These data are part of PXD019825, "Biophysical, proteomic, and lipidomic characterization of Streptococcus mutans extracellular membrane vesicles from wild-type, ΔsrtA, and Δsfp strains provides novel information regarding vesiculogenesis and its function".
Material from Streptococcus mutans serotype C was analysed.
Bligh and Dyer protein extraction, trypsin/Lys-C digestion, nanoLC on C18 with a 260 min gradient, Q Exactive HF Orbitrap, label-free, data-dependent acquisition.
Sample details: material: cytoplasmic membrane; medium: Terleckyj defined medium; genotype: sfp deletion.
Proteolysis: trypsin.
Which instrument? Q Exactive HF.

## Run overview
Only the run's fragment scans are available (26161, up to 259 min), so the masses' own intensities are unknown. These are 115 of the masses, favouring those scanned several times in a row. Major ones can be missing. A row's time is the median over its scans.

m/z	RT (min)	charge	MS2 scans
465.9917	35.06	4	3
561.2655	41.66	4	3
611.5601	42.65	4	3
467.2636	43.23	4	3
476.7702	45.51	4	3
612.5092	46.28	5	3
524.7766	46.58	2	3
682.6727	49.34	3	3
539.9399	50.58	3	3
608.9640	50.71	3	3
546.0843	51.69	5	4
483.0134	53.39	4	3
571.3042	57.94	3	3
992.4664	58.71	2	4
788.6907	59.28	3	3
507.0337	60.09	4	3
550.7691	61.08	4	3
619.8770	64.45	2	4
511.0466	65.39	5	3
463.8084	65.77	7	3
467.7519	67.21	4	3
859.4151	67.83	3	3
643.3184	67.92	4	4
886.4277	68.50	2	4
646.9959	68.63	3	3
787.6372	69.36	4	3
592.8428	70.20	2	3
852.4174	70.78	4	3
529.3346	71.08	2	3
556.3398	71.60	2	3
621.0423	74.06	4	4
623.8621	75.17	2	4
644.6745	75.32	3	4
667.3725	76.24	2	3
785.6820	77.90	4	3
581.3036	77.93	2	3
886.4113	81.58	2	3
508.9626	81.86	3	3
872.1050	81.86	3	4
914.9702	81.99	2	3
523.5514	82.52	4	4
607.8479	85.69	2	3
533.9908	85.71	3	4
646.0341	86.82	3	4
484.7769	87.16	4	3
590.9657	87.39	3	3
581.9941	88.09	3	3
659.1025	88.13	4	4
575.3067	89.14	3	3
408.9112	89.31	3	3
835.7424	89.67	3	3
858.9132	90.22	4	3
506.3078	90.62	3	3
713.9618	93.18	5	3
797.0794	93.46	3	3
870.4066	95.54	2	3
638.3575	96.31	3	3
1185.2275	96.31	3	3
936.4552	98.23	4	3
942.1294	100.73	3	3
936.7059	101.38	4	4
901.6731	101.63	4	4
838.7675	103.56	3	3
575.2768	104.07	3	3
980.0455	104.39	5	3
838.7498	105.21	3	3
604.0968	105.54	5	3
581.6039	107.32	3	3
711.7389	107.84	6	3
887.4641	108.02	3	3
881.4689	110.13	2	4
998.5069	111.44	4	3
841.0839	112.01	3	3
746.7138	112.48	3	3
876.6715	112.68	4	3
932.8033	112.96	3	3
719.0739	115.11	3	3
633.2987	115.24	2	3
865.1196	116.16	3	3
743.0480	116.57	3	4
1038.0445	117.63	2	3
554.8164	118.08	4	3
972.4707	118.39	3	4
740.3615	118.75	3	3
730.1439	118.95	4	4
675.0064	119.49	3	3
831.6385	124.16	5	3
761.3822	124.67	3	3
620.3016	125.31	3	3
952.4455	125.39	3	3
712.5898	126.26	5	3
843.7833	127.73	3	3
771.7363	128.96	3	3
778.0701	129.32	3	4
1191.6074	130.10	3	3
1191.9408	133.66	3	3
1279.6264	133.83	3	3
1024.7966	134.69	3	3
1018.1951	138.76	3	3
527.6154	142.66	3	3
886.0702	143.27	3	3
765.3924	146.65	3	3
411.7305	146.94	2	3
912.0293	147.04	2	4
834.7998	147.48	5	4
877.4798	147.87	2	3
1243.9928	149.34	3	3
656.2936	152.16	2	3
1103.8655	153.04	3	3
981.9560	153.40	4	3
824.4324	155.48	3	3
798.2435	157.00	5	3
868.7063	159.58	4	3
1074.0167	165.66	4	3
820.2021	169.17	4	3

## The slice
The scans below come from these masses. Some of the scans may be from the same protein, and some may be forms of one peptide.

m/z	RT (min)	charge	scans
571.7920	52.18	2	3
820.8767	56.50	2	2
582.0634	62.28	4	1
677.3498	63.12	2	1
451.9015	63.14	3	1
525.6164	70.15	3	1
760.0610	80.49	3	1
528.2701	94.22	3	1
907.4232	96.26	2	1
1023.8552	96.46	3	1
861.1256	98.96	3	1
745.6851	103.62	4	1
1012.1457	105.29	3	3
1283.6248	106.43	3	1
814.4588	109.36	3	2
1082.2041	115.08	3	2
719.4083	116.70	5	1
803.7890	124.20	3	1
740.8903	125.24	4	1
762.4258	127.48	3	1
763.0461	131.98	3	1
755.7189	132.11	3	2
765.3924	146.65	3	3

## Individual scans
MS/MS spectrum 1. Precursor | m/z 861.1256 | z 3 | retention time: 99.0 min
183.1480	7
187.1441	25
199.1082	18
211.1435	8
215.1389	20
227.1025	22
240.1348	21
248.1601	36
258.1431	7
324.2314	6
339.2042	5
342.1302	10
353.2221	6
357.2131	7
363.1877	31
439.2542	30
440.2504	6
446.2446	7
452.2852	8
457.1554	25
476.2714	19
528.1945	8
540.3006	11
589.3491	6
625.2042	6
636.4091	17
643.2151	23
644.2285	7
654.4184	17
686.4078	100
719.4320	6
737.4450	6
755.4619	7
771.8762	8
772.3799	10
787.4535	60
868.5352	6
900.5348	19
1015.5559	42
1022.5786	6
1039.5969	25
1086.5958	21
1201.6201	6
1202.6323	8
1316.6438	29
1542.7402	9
Identified fragments: {"248.1601": "y2+", "363.1877": "y3+", "476.2714": "y4+", "589.3491": "y5+", "686.4078": "y6+", "787.4535": "y7+", "900.5348": "y8+", "1015.5559": "y9+", "1086.5958": "y10+", "1201.6201": "y11+", "1316.6438": "y12+", "1542.7402": "y14+", "771.8762": "y14++", "258.1431": "b2+", "357.2131": "b3+", "654.4184": "b6+", "755.4619": "b7+", "868.5352": "b8+", "1039.5969": "b10+", "240.1348": "b2-H2O+", "339.2042": "b3-H2O+", "452.2852": "b4-H2O+", "636.4091": "b6-H2O+", "737.4450": "b7-H2O+", "1022.5786": "b10-NH3+", "183.1480": "PL-CO internal", "187.1441": "LT-CO internal", "199.1082": "TP internal", "211.1435": "PL internal", "215.1389": "LT internal", "227.1025": "PE internal", "342.1302": "PED internal", "439.2542": "PLID internal", "457.1554": "PEDD internal", "528.1945": "PEDDA internal", "540.3006": "PLIDT internal", "643.2151": "PEDDAD internal", "772.3799": "y14++ iso1", "1202.6323": "y11+ iso1"}
Best candidate: EKVLALTIGNPEDDADITPLIDTK
How sure: near certain

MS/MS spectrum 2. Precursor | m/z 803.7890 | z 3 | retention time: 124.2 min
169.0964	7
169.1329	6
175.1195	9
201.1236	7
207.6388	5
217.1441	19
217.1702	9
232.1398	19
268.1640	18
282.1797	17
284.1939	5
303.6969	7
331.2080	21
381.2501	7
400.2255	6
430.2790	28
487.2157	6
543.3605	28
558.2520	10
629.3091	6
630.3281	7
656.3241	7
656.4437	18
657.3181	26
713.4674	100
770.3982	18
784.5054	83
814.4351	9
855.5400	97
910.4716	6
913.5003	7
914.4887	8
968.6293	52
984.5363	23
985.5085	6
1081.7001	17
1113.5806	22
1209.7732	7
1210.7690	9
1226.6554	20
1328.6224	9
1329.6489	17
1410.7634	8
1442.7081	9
Identified fragments: {"175.1195": "y1+", "232.1398": "y2+", "331.2080": "y3+", "430.2790": "y4+", "543.3605": "y5+", "656.4437": "y6+", "713.4674": "y7+", "784.5054": "y8+", "855.5400": "y9+", "968.6293": "y10+", "1081.7001": "y11+", "1209.7732": "y13+", "487.2157": "b5+", "558.2520": "b6+", "657.3181": "b7+", "770.3982": "b8+", "985.5085": "b11+", "629.3091": "b14++", "1328.6224": "b15+", "910.4716": "b10-H2O+", "656.3241": "b15-NH3++", "201.1236": "LS internal", "1210.7690": "y13+ iso1"}
Best candidate: DGKADAVLSAGNTGALLAAGLLVVGR
How sure: near certain

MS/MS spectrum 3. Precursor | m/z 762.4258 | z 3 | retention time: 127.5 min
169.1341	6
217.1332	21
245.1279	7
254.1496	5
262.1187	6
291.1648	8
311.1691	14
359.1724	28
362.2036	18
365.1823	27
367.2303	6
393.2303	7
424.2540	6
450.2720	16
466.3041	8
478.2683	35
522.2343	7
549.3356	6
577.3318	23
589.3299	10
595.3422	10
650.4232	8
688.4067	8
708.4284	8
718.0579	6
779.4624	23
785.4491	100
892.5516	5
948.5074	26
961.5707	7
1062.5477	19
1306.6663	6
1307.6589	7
Identified fragments: {"291.1648": "y3+", "362.2036": "y4+", "589.3299": "y6+", "688.4067": "y7+", "785.4491": "y8+", "393.2303": "y8++", "948.5074": "y9+", "1062.5477": "y10+", "1306.6663": "y12+", "595.3422": "b6+", "708.4284": "b7+", "779.4624": "b8+", "892.5516": "b9+", "365.1823": "b4-H2O+", "478.2683": "b5-H2O+", "577.3318": "b6-H2O+", "961.5707": "b10-H2O+", "217.1332": "PF-CO internal", "245.1279": "PF internal", "254.1496": "PVG internal", "262.1187": "FN internal", "311.1691": "PVN internal", "359.1724": "PFN internal", "367.2303": "PVGL internal", "424.2540": "PVNL internal", "466.3041": "PVGLV internal", "522.2343": "PFNY internal", "1307.6589": "y12+ iso1"}
Best candidate: EPVGLVLAISPFNYPVNLAGSK
How sure: near certain

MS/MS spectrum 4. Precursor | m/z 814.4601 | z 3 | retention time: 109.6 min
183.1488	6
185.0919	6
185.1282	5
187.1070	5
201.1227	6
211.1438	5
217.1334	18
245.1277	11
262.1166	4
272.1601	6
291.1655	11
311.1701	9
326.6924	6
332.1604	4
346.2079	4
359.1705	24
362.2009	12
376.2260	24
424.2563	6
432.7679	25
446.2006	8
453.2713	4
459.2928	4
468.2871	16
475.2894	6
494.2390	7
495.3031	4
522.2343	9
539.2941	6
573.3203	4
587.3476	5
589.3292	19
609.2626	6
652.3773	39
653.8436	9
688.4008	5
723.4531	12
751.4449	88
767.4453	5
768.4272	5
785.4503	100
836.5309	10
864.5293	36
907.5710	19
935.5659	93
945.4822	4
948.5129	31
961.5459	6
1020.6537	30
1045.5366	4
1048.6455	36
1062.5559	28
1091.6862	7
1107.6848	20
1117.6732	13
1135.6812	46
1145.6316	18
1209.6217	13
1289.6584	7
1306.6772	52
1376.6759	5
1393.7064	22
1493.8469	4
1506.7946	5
Compared with scan 3, this peptide measures about 156.10 Da heavier. Recurring here: scan 3's y3+, y4+, y6+, y7+, y8+, y9+, y10+ and y12+. Moved by the same mass: scan 3's b6+ to 751.4449 (b7+ here), b7+ to 864.5293 (b8+ here), b8+ to 935.5659 (b9+ here), b9+ to 1048.6455 (b10+ here).
Identified fragments: {"291.1655": "y3+", "362.2009": "y4+", "475.2894": "y5+", "589.3292": "y6+", "688.4008": "y7+", "785.4503": "y8+", "948.5129": "y9+", "1062.5559": "y10+", "1209.6217": "y11+", "1306.6772": "y12+", "653.8436": "y12++", "1393.7064": "y13+", "1506.7946": "y14+", "539.2941": "b5+", "652.3773": "b6+", "326.6924": "b6++", "751.4449": "b7+", "376.2260": "b7++", "864.5293": "b8+", "432.7679": "b8++", "935.5659": "b9+", "468.2871": "b9++", "1048.6455": "b10+", "1135.6812": "b11+", "1493.8469": "b14+", "767.4453": "y8-H2O+", "768.4272": "y8-NH3+", "1045.5366": "y10-NH3+", "1289.6584": "y12-NH3+", "1376.6759": "y13-NH3+", "424.2563": "b8-NH3++", "1117.6732": "b11-H2O+", "723.4531": "a7+", "836.5309": "a8+", "907.5710": "a9+", "1020.6537": "a10+", "1107.6848": "a11+", "185.0919": "SP internal", "185.1282": "LA internal", "201.1227": "IS internal", "217.1334": "PF-CO internal", "245.1277": "PF internal", "262.1166": "FN internal", "272.1601": "AIS internal", "311.1701": "PVN internal", "332.1604": "SPF internal", "359.1705": "PFN internal", "446.2006": "SPFN internal", "522.2343": "PFNY internal"}
Best candidate: REPVGLVLAISPFNYPVNLAGSK
How sure: near certain
Probable co-eluting peptide: SVLDENGQPLLEPSGGFLQIAGAK (3+, m/z 814.10): b2+ 187.1070, y4+ 346.2079, y5+ 459.2928, y6+ 587.3476, y10+ 961.5459, y12+ 1145.6316

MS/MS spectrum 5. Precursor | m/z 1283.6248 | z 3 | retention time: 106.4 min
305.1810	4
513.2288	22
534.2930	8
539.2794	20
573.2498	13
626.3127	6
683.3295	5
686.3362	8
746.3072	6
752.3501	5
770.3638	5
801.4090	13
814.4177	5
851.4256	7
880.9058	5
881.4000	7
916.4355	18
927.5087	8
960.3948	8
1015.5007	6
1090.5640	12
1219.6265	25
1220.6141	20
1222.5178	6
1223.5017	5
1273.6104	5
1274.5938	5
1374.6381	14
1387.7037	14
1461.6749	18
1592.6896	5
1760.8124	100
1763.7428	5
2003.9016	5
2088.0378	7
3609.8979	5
Identified fragments: {"305.1810": "y3+", "539.2794": "y5+", "801.4090": "y7+", "916.4355": "y8+", "1015.5007": "y9+", "1273.6104": "y11+", "1374.6381": "y12+", "1461.6749": "y13+", "1592.6896": "y14+", "1760.8124": "y16+", "880.9058": "y16++", "2003.9016": "y19+", "573.2498": "b5+", "686.3362": "b6+", "814.4177": "b7+", "927.5087": "b8+", "1090.5640": "b9+", "1219.6265": "b10+", "1387.7037": "b12+", "2088.0378": "b20+", "513.2288": "PASGAE internal", "534.2930": "KIYE internal", "881.4000": "y16++ iso1"}
Best candidate: LSENEIKIYEPASGAELGSVPAMSTEEVDYVYASAK isolated at M+1
How sure: near certain

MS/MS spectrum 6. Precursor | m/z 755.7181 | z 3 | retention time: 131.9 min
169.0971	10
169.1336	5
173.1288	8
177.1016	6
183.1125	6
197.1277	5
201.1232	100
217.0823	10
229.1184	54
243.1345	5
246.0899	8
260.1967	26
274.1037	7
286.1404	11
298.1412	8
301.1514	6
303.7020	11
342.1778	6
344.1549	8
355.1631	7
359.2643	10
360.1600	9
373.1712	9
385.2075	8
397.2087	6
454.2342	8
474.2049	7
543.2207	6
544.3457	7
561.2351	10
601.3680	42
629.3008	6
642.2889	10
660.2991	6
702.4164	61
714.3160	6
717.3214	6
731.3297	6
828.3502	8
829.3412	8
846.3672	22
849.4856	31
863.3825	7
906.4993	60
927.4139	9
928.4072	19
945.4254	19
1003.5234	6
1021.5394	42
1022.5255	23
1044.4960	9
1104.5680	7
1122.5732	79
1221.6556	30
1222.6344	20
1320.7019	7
Identified fragments: {"260.1967": "y2+", "359.2643": "y3+", "544.3457": "y5+", "601.3680": "y6+", "702.4164": "y7+", "849.4856": "y8+", "906.4993": "y9+", "1021.5394": "y10+", "1122.5732": "y11+", "1221.6556": "y12+", "1320.7019": "y13+", "229.1184": "b2+", "360.1600": "b3+", "474.2049": "b4+", "561.2351": "b5+", "660.2991": "b6+", "731.3297": "b7+", "846.3672": "b8+", "945.4254": "b9+", "1044.4960": "b10+", "1003.5234": "y10-H2O+", "1104.5680": "y11-H2O+", "543.2207": "b5-H2O+", "642.2889": "b6-H2O+", "714.3160": "b7-NH3+", "828.3502": "b8-H2O+", "829.3412": "b8-NH3+", "927.4139": "b9-H2O+", "928.4072": "b9-NH3+", "201.1232": "a2+", "217.0823": "TD internal", "246.0899": "MN internal", "274.1037": "TDG internal", "286.1404": "VAD internal", "301.1514": "NSV internal", "342.1778": "GNAV internal", "344.1549": "TGNA internal", "373.1712": "SVAD internal", "385.2075": "VADV internal"}
Best candidate: DLMNSVADVVVTDGFTGNAVLK
How sure: near certain

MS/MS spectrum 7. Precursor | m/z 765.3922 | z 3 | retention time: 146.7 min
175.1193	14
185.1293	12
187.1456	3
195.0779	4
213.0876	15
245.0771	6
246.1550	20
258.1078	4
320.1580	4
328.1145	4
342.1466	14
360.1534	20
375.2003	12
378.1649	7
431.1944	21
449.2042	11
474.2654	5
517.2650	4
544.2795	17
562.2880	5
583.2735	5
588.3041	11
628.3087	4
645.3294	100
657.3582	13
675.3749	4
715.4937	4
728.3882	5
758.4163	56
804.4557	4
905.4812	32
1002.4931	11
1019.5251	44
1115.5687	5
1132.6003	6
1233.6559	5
Identified fragments: {"175.1193": "y1+", "246.1550": "y2+", "375.2003": "y3+", "474.2654": "y4+", "588.3041": "y5+", "645.3294": "y6+", "758.4163": "y7+", "905.4812": "y8+", "1019.5251": "y9+", "1132.6003": "y10+", "1233.6559": "y11+", "378.1649": "b3+", "449.2042": "b4+", "562.2880": "b5+", "675.3749": "b6+", "628.3087": "y6-NH3+", "1002.4931": "y9-NH3+", "1115.5687": "y10-NH3+", "213.0876": "b2-H2O+", "360.1534": "b3-H2O+", "431.1944": "b4-H2O+", "544.2795": "b5-H2O+", "657.3582": "b6-H2O+", "728.3882": "b7-H2O+", "185.1293": "AL internal", "245.0771": "DE internal", "258.1078": "AAD internal", "320.1580": "TFA internal"}
Best candidate: ETFALLAADETLNFIGNVEAR
How sure: near certain

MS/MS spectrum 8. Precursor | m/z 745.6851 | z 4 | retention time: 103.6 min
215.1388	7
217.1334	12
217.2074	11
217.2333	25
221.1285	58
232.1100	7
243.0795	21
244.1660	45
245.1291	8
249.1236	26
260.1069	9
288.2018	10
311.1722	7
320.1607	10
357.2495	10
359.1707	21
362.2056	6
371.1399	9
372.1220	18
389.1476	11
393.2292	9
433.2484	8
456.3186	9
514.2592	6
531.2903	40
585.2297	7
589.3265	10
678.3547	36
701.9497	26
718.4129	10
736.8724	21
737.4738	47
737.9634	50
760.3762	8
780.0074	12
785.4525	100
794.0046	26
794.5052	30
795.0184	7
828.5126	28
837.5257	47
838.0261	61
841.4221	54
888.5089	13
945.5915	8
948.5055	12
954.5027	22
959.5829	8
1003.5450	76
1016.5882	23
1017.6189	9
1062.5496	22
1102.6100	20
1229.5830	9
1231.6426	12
Against scan 4, this peptide measures about 538.35 Da heavier. Shared peaks include scan 4's y4+, y6+, y8+, y9+ and y10+. Moved by the same mass, divided by the ion's charge: that scan's b8++ to 701.9497 (b13++ here), b9++ to 737.4738 (b14++ here).
Identified fragments: {"362.2056": "y4+", "589.3265": "y6+", "785.4525": "y8+", "393.2292": "y8++", "948.5055": "y9+", "1062.5496": "y10+", "701.9497": "b13++", "737.4738": "b14++", "794.0046": "b15++", "837.5257": "b16++", "959.5829": "b18++", "1016.5882": "b19++", "828.5126": "b16-H2O++", "311.1722": "PVN internal", "359.1707": "PFN internal", "794.5052": "b15++ iso1", "838.0261": "b16++ iso1"}
Best candidate: IAVVRREPVGLVLAISPFNYPVNLAGSK
How sure: very likely

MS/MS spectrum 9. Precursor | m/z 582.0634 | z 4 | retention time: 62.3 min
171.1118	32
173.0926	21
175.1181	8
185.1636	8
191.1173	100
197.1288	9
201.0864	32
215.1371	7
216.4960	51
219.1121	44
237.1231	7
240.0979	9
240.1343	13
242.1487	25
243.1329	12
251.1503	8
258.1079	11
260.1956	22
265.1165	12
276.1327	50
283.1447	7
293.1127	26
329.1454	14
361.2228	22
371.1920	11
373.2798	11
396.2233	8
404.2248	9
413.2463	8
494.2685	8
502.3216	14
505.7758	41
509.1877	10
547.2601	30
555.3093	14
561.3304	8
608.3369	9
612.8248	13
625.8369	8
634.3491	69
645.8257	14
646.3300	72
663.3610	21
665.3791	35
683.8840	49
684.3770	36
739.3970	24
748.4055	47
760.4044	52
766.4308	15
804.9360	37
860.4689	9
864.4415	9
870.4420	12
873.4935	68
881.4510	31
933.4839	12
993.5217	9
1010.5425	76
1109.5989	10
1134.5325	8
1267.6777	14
Identified fragments: {"175.1181": "y1+", "404.2248": "y3+", "760.4044": "y6+", "873.4935": "y7+", "1010.5425": "y8+", "505.7758": "y8++", "1109.5989": "y9+", "555.3093": "y9++", "1267.6777": "y11+", "634.3491": "y11++", "683.8840": "y12++", "748.4055": "y13++", "804.9360": "y14++", "933.4839": "y16++", "219.1121": "b2+", "276.1327": "b3+", "993.5217": "y8-NH3+", "625.8369": "y11-NH3++", "739.3970": "y13-H2O++", "860.4689": "y15-NH3++", "191.1173": "a2+", "171.1118": "GI internal", "173.0926": "AE-CO internal", "201.0864": "AE internal", "215.1371": "LE-CO internal", "240.0979": "EQ-H2O internal", "242.1487": "QL internal", "243.1329": "LE internal", "251.1503": "HI internal", "258.1079": "EQ internal", "329.1454": "AEQ internal", "371.1920": "EQL internal"}
Best candidate: AFGIAEQLEVGTVHINNKTQR
How sure: near certain
Probable co-eluting peptide: RFNEVKVNAPSAEDTYEILK (4+, m/z 581.55): y2+ 260.1956, y3+ 373.2798, y4+ 502.3216, b4+ 547.2601, b5+ 646.3300, y5+ 665.3791, y6+ 766.4308, y7+ 881.4510

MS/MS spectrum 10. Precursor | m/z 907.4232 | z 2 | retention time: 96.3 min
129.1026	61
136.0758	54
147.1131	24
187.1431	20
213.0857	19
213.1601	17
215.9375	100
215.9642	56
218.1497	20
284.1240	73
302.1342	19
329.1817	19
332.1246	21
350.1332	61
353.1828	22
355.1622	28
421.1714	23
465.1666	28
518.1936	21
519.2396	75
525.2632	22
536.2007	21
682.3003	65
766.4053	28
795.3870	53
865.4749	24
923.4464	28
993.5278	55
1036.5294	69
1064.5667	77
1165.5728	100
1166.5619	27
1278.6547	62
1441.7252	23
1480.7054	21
Identified fragments: {"147.1131": "y1+", "218.1497": "y2+", "519.2396": "y5+", "682.3003": "y6+", "795.3870": "y7+", "923.4464": "y8+", "1036.5294": "y9+", "1165.5728": "y10+", "1278.6547": "y11+", "1480.7054": "y13+", "421.1714": "b4+", "536.2007": "b5+", "129.1026": "y1-H2O+", "329.1817": "y3-H2O+", "332.1246": "DFS-H2O internal", "350.1332": "DFS internal", "136.0758": "immonium Y"}
Best candidate: ADFSDIEIQLYGDEAK
How sure: near certain

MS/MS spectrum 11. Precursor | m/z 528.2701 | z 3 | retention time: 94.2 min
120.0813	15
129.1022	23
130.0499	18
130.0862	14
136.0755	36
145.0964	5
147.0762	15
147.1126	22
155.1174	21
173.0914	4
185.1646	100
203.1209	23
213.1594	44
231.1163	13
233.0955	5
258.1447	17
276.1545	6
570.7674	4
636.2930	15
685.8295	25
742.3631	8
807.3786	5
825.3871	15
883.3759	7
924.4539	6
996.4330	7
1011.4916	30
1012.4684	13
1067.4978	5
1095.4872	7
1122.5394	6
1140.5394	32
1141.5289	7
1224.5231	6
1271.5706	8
Identified fragments: {"147.1126": "y1+", "276.1545": "y2+", "825.3871": "y7+", "924.4539": "y8+", "1011.4916": "y9+", "1140.5394": "y10+", "570.7674": "y10++", "1271.5706": "y11+", "636.2930": "y11++", "685.8295": "y12++", "742.3631": "y13++", "213.1594": "b2+", "1095.4872": "b10+", "129.1022": "y1-H2O+", "130.0862": "y1-NH3+", "258.1447": "y2-H2O+", "807.3786": "y7-H2O+", "1122.5394": "y10-H2O+", "185.1646": "a2+", "1067.4978": "a10+", "203.1209": "VM-CO internal", "231.1163": "VM internal"}
Best candidate: VLVMESVADELVEK + a sodium ion in place of a proton (+21.982 Da) (site open)
How sure: very likely

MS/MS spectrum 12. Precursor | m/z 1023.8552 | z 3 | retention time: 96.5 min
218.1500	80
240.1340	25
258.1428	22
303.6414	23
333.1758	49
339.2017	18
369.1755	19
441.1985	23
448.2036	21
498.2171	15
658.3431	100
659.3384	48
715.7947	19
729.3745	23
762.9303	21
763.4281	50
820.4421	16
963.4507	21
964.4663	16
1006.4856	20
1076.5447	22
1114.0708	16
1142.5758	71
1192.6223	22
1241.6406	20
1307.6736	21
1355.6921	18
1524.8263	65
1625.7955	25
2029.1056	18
Identified fragments: nothing assigned
Best candidate: unknown
Part of the spectrum fits: GISVEAEVGTIGGEEDGIIGRGELAPIDDAK (3+, m/z 1023.18): y2+ 218.1500, b3+ 258.1428, y3+ 333.1758, y4+ 448.2036, y6+ 658.3431, y7+ 729.3745, y12+ 1241.6406

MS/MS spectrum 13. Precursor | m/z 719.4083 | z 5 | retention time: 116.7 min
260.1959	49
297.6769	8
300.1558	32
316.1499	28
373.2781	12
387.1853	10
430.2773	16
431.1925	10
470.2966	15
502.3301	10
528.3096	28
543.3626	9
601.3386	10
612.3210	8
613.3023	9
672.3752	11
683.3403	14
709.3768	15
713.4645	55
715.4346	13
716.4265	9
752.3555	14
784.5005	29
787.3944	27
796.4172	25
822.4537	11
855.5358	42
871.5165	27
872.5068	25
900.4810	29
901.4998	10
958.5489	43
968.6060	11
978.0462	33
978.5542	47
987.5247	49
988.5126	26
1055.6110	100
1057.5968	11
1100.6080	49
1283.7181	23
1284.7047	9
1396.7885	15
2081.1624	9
Against scan 2, this peptide measures about 1183.66 Da heavier. Recurring here: that scan's y4+, y5+, y7+, y8+ and y9+.
Identified fragments: {"430.2773": "y4+", "543.3626": "y5+", "713.4645": "y7+", "784.5005": "y8+", "855.5358": "y9+", "968.6060": "y10+", "612.3210": "b6-H2O+", "613.3023": "b6-NH3+"}
Best candidate: QASMVLGAQAVKDGKADAVLSAGNTGALLAAGLLVVGR
How sure: toss-up
Probable co-eluting peptide: TVDALMKLDLPSGVNVEIKL (3+, m/z 719.07): y2+ 260.1959, b3+ 316.1499, y3+ 373.2781, b4+ 387.1853, y6+ 715.4346, y8+ 871.5165, y9+ 958.5489, y10+ 1055.6110, y12+ 1283.7181

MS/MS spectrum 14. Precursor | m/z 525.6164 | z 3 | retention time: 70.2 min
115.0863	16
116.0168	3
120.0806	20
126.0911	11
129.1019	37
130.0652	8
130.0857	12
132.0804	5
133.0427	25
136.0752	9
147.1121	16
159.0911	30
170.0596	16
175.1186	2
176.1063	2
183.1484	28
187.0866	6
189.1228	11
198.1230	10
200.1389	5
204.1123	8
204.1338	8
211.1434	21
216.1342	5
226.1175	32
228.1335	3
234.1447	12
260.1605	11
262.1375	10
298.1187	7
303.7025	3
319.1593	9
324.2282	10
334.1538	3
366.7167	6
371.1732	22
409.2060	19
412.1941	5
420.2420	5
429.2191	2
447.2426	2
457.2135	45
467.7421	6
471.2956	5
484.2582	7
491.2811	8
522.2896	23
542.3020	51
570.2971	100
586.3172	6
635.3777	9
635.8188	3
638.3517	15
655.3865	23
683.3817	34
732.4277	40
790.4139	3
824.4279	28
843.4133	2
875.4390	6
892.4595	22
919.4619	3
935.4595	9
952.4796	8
Identified fragments: {"147.1121": "y1+", "262.1375": "y2+", "409.2060": "y3+", "522.2896": "y4+", "635.3777": "y5+", "732.4277": "y6+", "366.7167": "y6++", "892.4595": "y7+", "457.2135": "b4+", "570.2971": "b5+", "683.3817": "b6+", "843.4133": "b7+", "129.1019": "y1-H2O+", "130.0857": "y1-NH3+", "429.2191": "a4+", "542.3020": "a5+", "655.3865": "a6+", "324.2282": "PIL internal", "371.1732": "IC(+57.02)P internal", "471.2956": "PILF internal", "484.2582": "LIC(+57.02)P internal", "586.3172": "PILFD internal", "120.0806": "immonium F", "133.0427": "immonium C(cam)"}
Best candidate: REGNLIC(+57.02)PILFDK
How sure: near certain

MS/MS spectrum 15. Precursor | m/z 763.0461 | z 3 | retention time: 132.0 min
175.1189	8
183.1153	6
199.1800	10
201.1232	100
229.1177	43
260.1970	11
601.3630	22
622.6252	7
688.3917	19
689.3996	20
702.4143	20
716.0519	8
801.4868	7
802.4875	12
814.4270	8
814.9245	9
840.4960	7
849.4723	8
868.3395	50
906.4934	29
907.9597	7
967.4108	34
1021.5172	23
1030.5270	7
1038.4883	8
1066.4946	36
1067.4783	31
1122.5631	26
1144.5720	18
Against scan 6, this peptide measures about 21.98 Da heavier. Shared peaks include that scan's b2+, y2+, y6+, y7+, y8+, y9+, y10+ and y11+. Shifted by that mass: that scan's b8+ to 868.3395, b9+ to 967.4108, b10+ to 1066.4946.
Identified fragments: {"260.1970": "y2+", "601.3630": "y6+", "702.4143": "y7+", "849.4723": "y8+", "906.4934": "y9+", "1021.5172": "y10+", "1122.5631": "y11+", "814.4270": "y16++", "229.1177": "b2+", "868.3395": "b8+", "967.4108": "b9+", "1066.4946": "b10+", "201.1232": "a2+", "1038.4883": "a10+", "814.9245": "y16++ iso1"}
Best candidate: DLMNSVADVVVTDGFTGNAVLK, carrying a sodium ion in place of a proton (+21.982 Da) at an undetermined site
How sure: very likely

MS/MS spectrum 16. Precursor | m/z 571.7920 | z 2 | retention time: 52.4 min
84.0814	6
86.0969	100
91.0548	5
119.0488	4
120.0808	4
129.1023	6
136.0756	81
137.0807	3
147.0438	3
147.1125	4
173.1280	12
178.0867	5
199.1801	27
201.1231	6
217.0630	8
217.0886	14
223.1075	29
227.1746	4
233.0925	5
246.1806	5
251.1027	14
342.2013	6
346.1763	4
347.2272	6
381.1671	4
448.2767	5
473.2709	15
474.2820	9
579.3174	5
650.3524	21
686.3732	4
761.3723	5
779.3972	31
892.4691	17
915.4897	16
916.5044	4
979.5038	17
Identified fragments: {"147.1125": "y1+", "246.1806": "y2+", "347.2272": "y3+", "448.2767": "y4+", "579.3174": "y5+", "650.3524": "y6+", "779.3972": "y7+", "892.4691": "y8+", "979.5038": "y9+", "251.1027": "b2+", "129.1023": "y1-H2O+", "761.3723": "y7-H2O+", "233.0925": "b2-H2O+", "346.1763": "b3-H2O+", "223.1075": "a2+", "173.1280": "SI-CO internal", "201.1231": "SI internal", "84.0814": "immonium K-NH3", "86.0969": "immonium L/I", "136.0756": "immonium Y", "137.0807": "immonium Y iso1"}
Best candidate: YSIEAMTTVK
How sure: near certain

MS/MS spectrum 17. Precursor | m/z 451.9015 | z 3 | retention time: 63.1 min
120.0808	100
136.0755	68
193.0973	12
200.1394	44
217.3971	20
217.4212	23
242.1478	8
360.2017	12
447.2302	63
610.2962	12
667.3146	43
Identified fragments: {"360.2017": "y3+", "447.2302": "y4+", "610.2962": "y5+", "667.3146": "y6+", "200.1394": "a2+", "242.1478": "IAG internal", "120.0808": "immonium F", "136.0755": "immonium Y"}
Best candidate: NIIAGAFGYSGQR
How sure: very likely

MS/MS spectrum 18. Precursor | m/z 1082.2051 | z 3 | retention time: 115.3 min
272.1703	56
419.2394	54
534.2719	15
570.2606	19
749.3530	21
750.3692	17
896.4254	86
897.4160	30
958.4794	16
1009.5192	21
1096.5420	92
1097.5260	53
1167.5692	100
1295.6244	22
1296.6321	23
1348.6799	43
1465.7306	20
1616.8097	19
Identified fragments: {"272.1703": "y2+", "419.2394": "y3+", "534.2719": "y4+", "749.3530": "y6+", "896.4254": "y7+", "1009.5192": "y8+", "1096.5420": "y9+", "1167.5692": "y10+", "1295.6244": "y11+", "1465.7306": "y13+", "958.4794": "b9+", "1616.8097": "b15+", "1296.6321": "y11+ iso1"}
Best candidate: VTSVEEAIEISNKSEYGLQASIFTNDFPR
How sure: very likely

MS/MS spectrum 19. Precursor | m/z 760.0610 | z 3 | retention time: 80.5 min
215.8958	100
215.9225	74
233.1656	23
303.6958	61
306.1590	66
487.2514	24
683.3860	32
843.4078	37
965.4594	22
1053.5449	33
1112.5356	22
Relative to scan 14, the neutral mass is about 703.33 Da heavier. The peaks in common include that scan's b6+ and b7+. Moved by the same mass: that scan's y2+ to 965.4594 (y8+ here), y3+ to 1112.5356 (y9+ here).
Identified fragments: {"306.1590": "y2+", "965.4594": "y8+", "1112.5356": "y9+", "683.3860": "b6+", "843.4078": "b7+", "1053.5449": "b9+"}
Best candidate: REGNLIC(+57.02)PILFDKVTTDMR
How sure: very likely

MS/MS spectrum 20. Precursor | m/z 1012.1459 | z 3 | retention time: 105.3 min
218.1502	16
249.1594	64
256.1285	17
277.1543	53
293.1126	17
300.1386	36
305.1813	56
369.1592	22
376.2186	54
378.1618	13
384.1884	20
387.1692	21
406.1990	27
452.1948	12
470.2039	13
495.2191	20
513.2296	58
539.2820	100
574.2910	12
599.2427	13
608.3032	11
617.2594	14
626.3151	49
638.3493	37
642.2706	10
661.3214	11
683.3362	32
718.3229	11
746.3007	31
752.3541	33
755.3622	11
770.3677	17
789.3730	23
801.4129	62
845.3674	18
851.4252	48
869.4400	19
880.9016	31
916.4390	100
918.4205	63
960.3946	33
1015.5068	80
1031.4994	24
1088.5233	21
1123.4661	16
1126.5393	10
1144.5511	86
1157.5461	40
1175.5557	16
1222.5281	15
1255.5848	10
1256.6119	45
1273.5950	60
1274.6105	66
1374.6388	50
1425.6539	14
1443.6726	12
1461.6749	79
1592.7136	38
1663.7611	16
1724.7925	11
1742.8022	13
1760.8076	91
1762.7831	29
Identified fragments: {"218.1502": "y2+", "305.1813": "y3+", "376.2186": "y4+", "539.2820": "y5+", "638.3493": "y6+", "801.4129": "y7+", "916.4390": "y8+", "1015.5068": "y9+", "1144.5511": "y10+", "1273.5950": "y11+", "1374.6388": "y12+", "1461.6749": "y13+", "1592.7136": "y14+", "1663.7611": "y15+", "1760.8076": "y16+", "880.9016": "y16++", "277.1543": "b2+", "406.1990": "b3+", "574.2910": "b5+", "661.3214": "b6+", "789.3730": "b8+", "918.4205": "b9+", "1031.4994": "b10+", "1088.5233": "b11+", "1175.5557": "b12+", "1126.5393": "y10-H2O+", "1255.5848": "y11-H2O+", "1443.6726": "y13-H2O+", "1742.8022": "y16-H2O+", "1157.5461": "b12-H2O+", "1256.6119": "b13-H2O+", "249.1594": "a2+", "256.1285": "PAS internal", "293.1126": "YE internal", "300.1386": "PAM internal", "384.1884": "PASGA internal", "387.1692": "PAMS internal", "513.2296": "PASGAE internal", "617.2594": "PAMSTE internal"}
Best candidate: IYEPASGAELGSVPAMSTEEVDYVYASAK
How sure: near certain

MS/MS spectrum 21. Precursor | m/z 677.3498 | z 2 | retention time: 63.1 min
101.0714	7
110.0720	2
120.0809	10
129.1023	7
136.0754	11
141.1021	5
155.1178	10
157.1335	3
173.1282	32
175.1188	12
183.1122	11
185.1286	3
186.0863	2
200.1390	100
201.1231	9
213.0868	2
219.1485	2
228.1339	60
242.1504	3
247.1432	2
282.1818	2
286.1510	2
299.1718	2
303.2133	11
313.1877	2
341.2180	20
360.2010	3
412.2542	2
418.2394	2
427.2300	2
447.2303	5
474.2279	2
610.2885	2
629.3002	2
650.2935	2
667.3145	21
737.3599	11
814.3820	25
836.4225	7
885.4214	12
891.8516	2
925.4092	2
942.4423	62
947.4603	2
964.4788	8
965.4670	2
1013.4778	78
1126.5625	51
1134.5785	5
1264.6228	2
The same neutral mass as scan 17, in a different charge state and at about the same time. Recurring here: scan 17's y3+, y4+, y5+ and y6+.
Identified fragments: {"175.1188": "y1+", "360.2010": "y3+", "447.2303": "y4+", "610.2885": "y5+", "667.3145": "y6+", "814.3820": "y7+", "885.4214": "y8+", "942.4423": "y9+", "1013.4778": "y10+", "1126.5625": "y11+", "228.1339": "b2+", "341.2180": "b3+", "412.2542": "b4+", "286.1510": "y2-NH3+", "650.2935": "y6-NH3+", "925.4092": "y9-NH3+", "200.1390": "a2+", "157.1335": "IA-CO internal", "185.1286": "IA internal", "186.0863": "GQ internal", "242.1504": "IAG internal", "313.1877": "IAGA internal", "101.0714": "immonium Q", "120.0809": "immonium F", "136.0754": "immonium Y"}
Best candidate: NIIAGAFGYSGQR
How sure: near certain

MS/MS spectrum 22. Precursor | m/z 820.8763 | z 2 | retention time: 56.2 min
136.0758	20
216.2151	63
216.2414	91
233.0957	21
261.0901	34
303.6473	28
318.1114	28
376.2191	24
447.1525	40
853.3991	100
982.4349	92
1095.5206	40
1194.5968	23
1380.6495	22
Identified fragments: {"376.2191": "y4+", "853.3991": "y9+", "982.4349": "y10+", "1095.5206": "y11+", "1194.5968": "y12+", "1380.6495": "y14+", "261.0901": "b2+", "318.1114": "b3+", "447.1525": "b4+", "233.0957": "a2+"}
Best candidate: MEGEVLEGGSFEAASK
How sure: very likely

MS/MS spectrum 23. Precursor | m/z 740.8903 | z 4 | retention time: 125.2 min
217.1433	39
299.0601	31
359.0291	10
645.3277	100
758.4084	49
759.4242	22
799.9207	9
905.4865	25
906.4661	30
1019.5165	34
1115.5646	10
Relative to scan 7, this peptide measures about 666.38 Da heavier. Shared peaks include scan 7's y6+, y7+, y8+ and y9+. Shifted by that mass: that scan's b4+ to 1115.5646 (b10+ here).
Identified fragments: {"645.3277": "y6+", "758.4084": "y7+", "905.4865": "y8+", "1019.5165": "y9+", "1115.5646": "b10+", "799.9207": "b15++", "906.4661": "b17-NH3++"}
Best candidate: GDPLRKETFALLAADETLNFIGNVEAR
How sure: toss-up

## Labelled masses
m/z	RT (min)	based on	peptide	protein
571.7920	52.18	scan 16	YSIEAMTTVK	gapN
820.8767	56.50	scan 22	MEGEVLEGGSFEAASK	gapN
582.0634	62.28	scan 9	AFGIAEQLEVGTVHINNKTQR	gapN
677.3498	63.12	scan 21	NIIAGAFGYSGQR	gapN
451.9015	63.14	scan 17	NIIAGAFGYSGQR	gapN
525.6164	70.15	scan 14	REGNLIC(+57.02)PILFDK	gapN
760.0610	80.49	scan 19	REGNLIC(+57.02)PILFDKVTTDMR	gapN
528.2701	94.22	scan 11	VLVMESVADELVEK with a sodium ion in place of a proton (+21.982 Da) (unlocalised)	gapN
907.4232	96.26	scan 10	ADFSDIEIQLYGDEAK	plsX
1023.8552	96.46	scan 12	unknown	-
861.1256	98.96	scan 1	EKVLALTIGNPEDDADITPLIDTK	gapN
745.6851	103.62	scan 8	IAVVRREPVGLVLAISPFNYPVNLAGSK	gapN
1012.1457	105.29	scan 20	IYEPASGAELGSVPAMSTEEVDYVYASAK	gapN
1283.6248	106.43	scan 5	LSENEIKIYEPASGAELGSVPAMSTEEVDYVYASAK isolated at M+1	gapN
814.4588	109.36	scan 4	REPVGLVLAISPFNYPVNLAGSK	gapN
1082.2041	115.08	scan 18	VTSVEEAIEISNKSEYGLQASIFTNDFPR	gapN
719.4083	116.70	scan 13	QASMVLGAQAVKDGKADAVLSAGNTGALLAAGLLVVGR (uncertain)	plsX, if the peptide is right
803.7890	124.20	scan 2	DGKADAVLSAGNTGALLAAGLLVVGR	plsX
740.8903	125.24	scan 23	GDPLRKETFALLAADETLNFIGNVEAR (uncertain)	plsX, if the peptide is right
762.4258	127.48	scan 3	EPVGLVLAISPFNYPVNLAGSK	gapN
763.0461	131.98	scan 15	DLMNSVADVVVTDGFTGNAVLK + a sodium ion in place of a proton (+21.982 Da) (site open)	plsX
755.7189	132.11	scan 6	DLMNSVADVVVTDGFTGNAVLK	plsX
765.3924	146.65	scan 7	ETFALLAADETLNFIGNVEAR	plsX

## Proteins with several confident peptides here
- Scans 1, 3, 4, 5, 8, 9, 11, 14, 16, 17, 18, 19, 20, 21 and 22: 14 peptides of NADP-dependent glyceraldehyde-3-phosphate dehydrogenase (gapN, Q59931). These scans cover residues 15-50, 118-133, 136-163, 271-283, 290-303, 306-329, 354-372, 388-437 and 459-468 of its 475 residues.
- Scans 2, 6, 7, 10 and 15: 4 peptides of Phosphate acyltransferase (plsX, Q8DWL9). These scans cover residues 27-42, 89-114 and 191-233 of its 332 residues. Scans 13 and 23 may belong here too.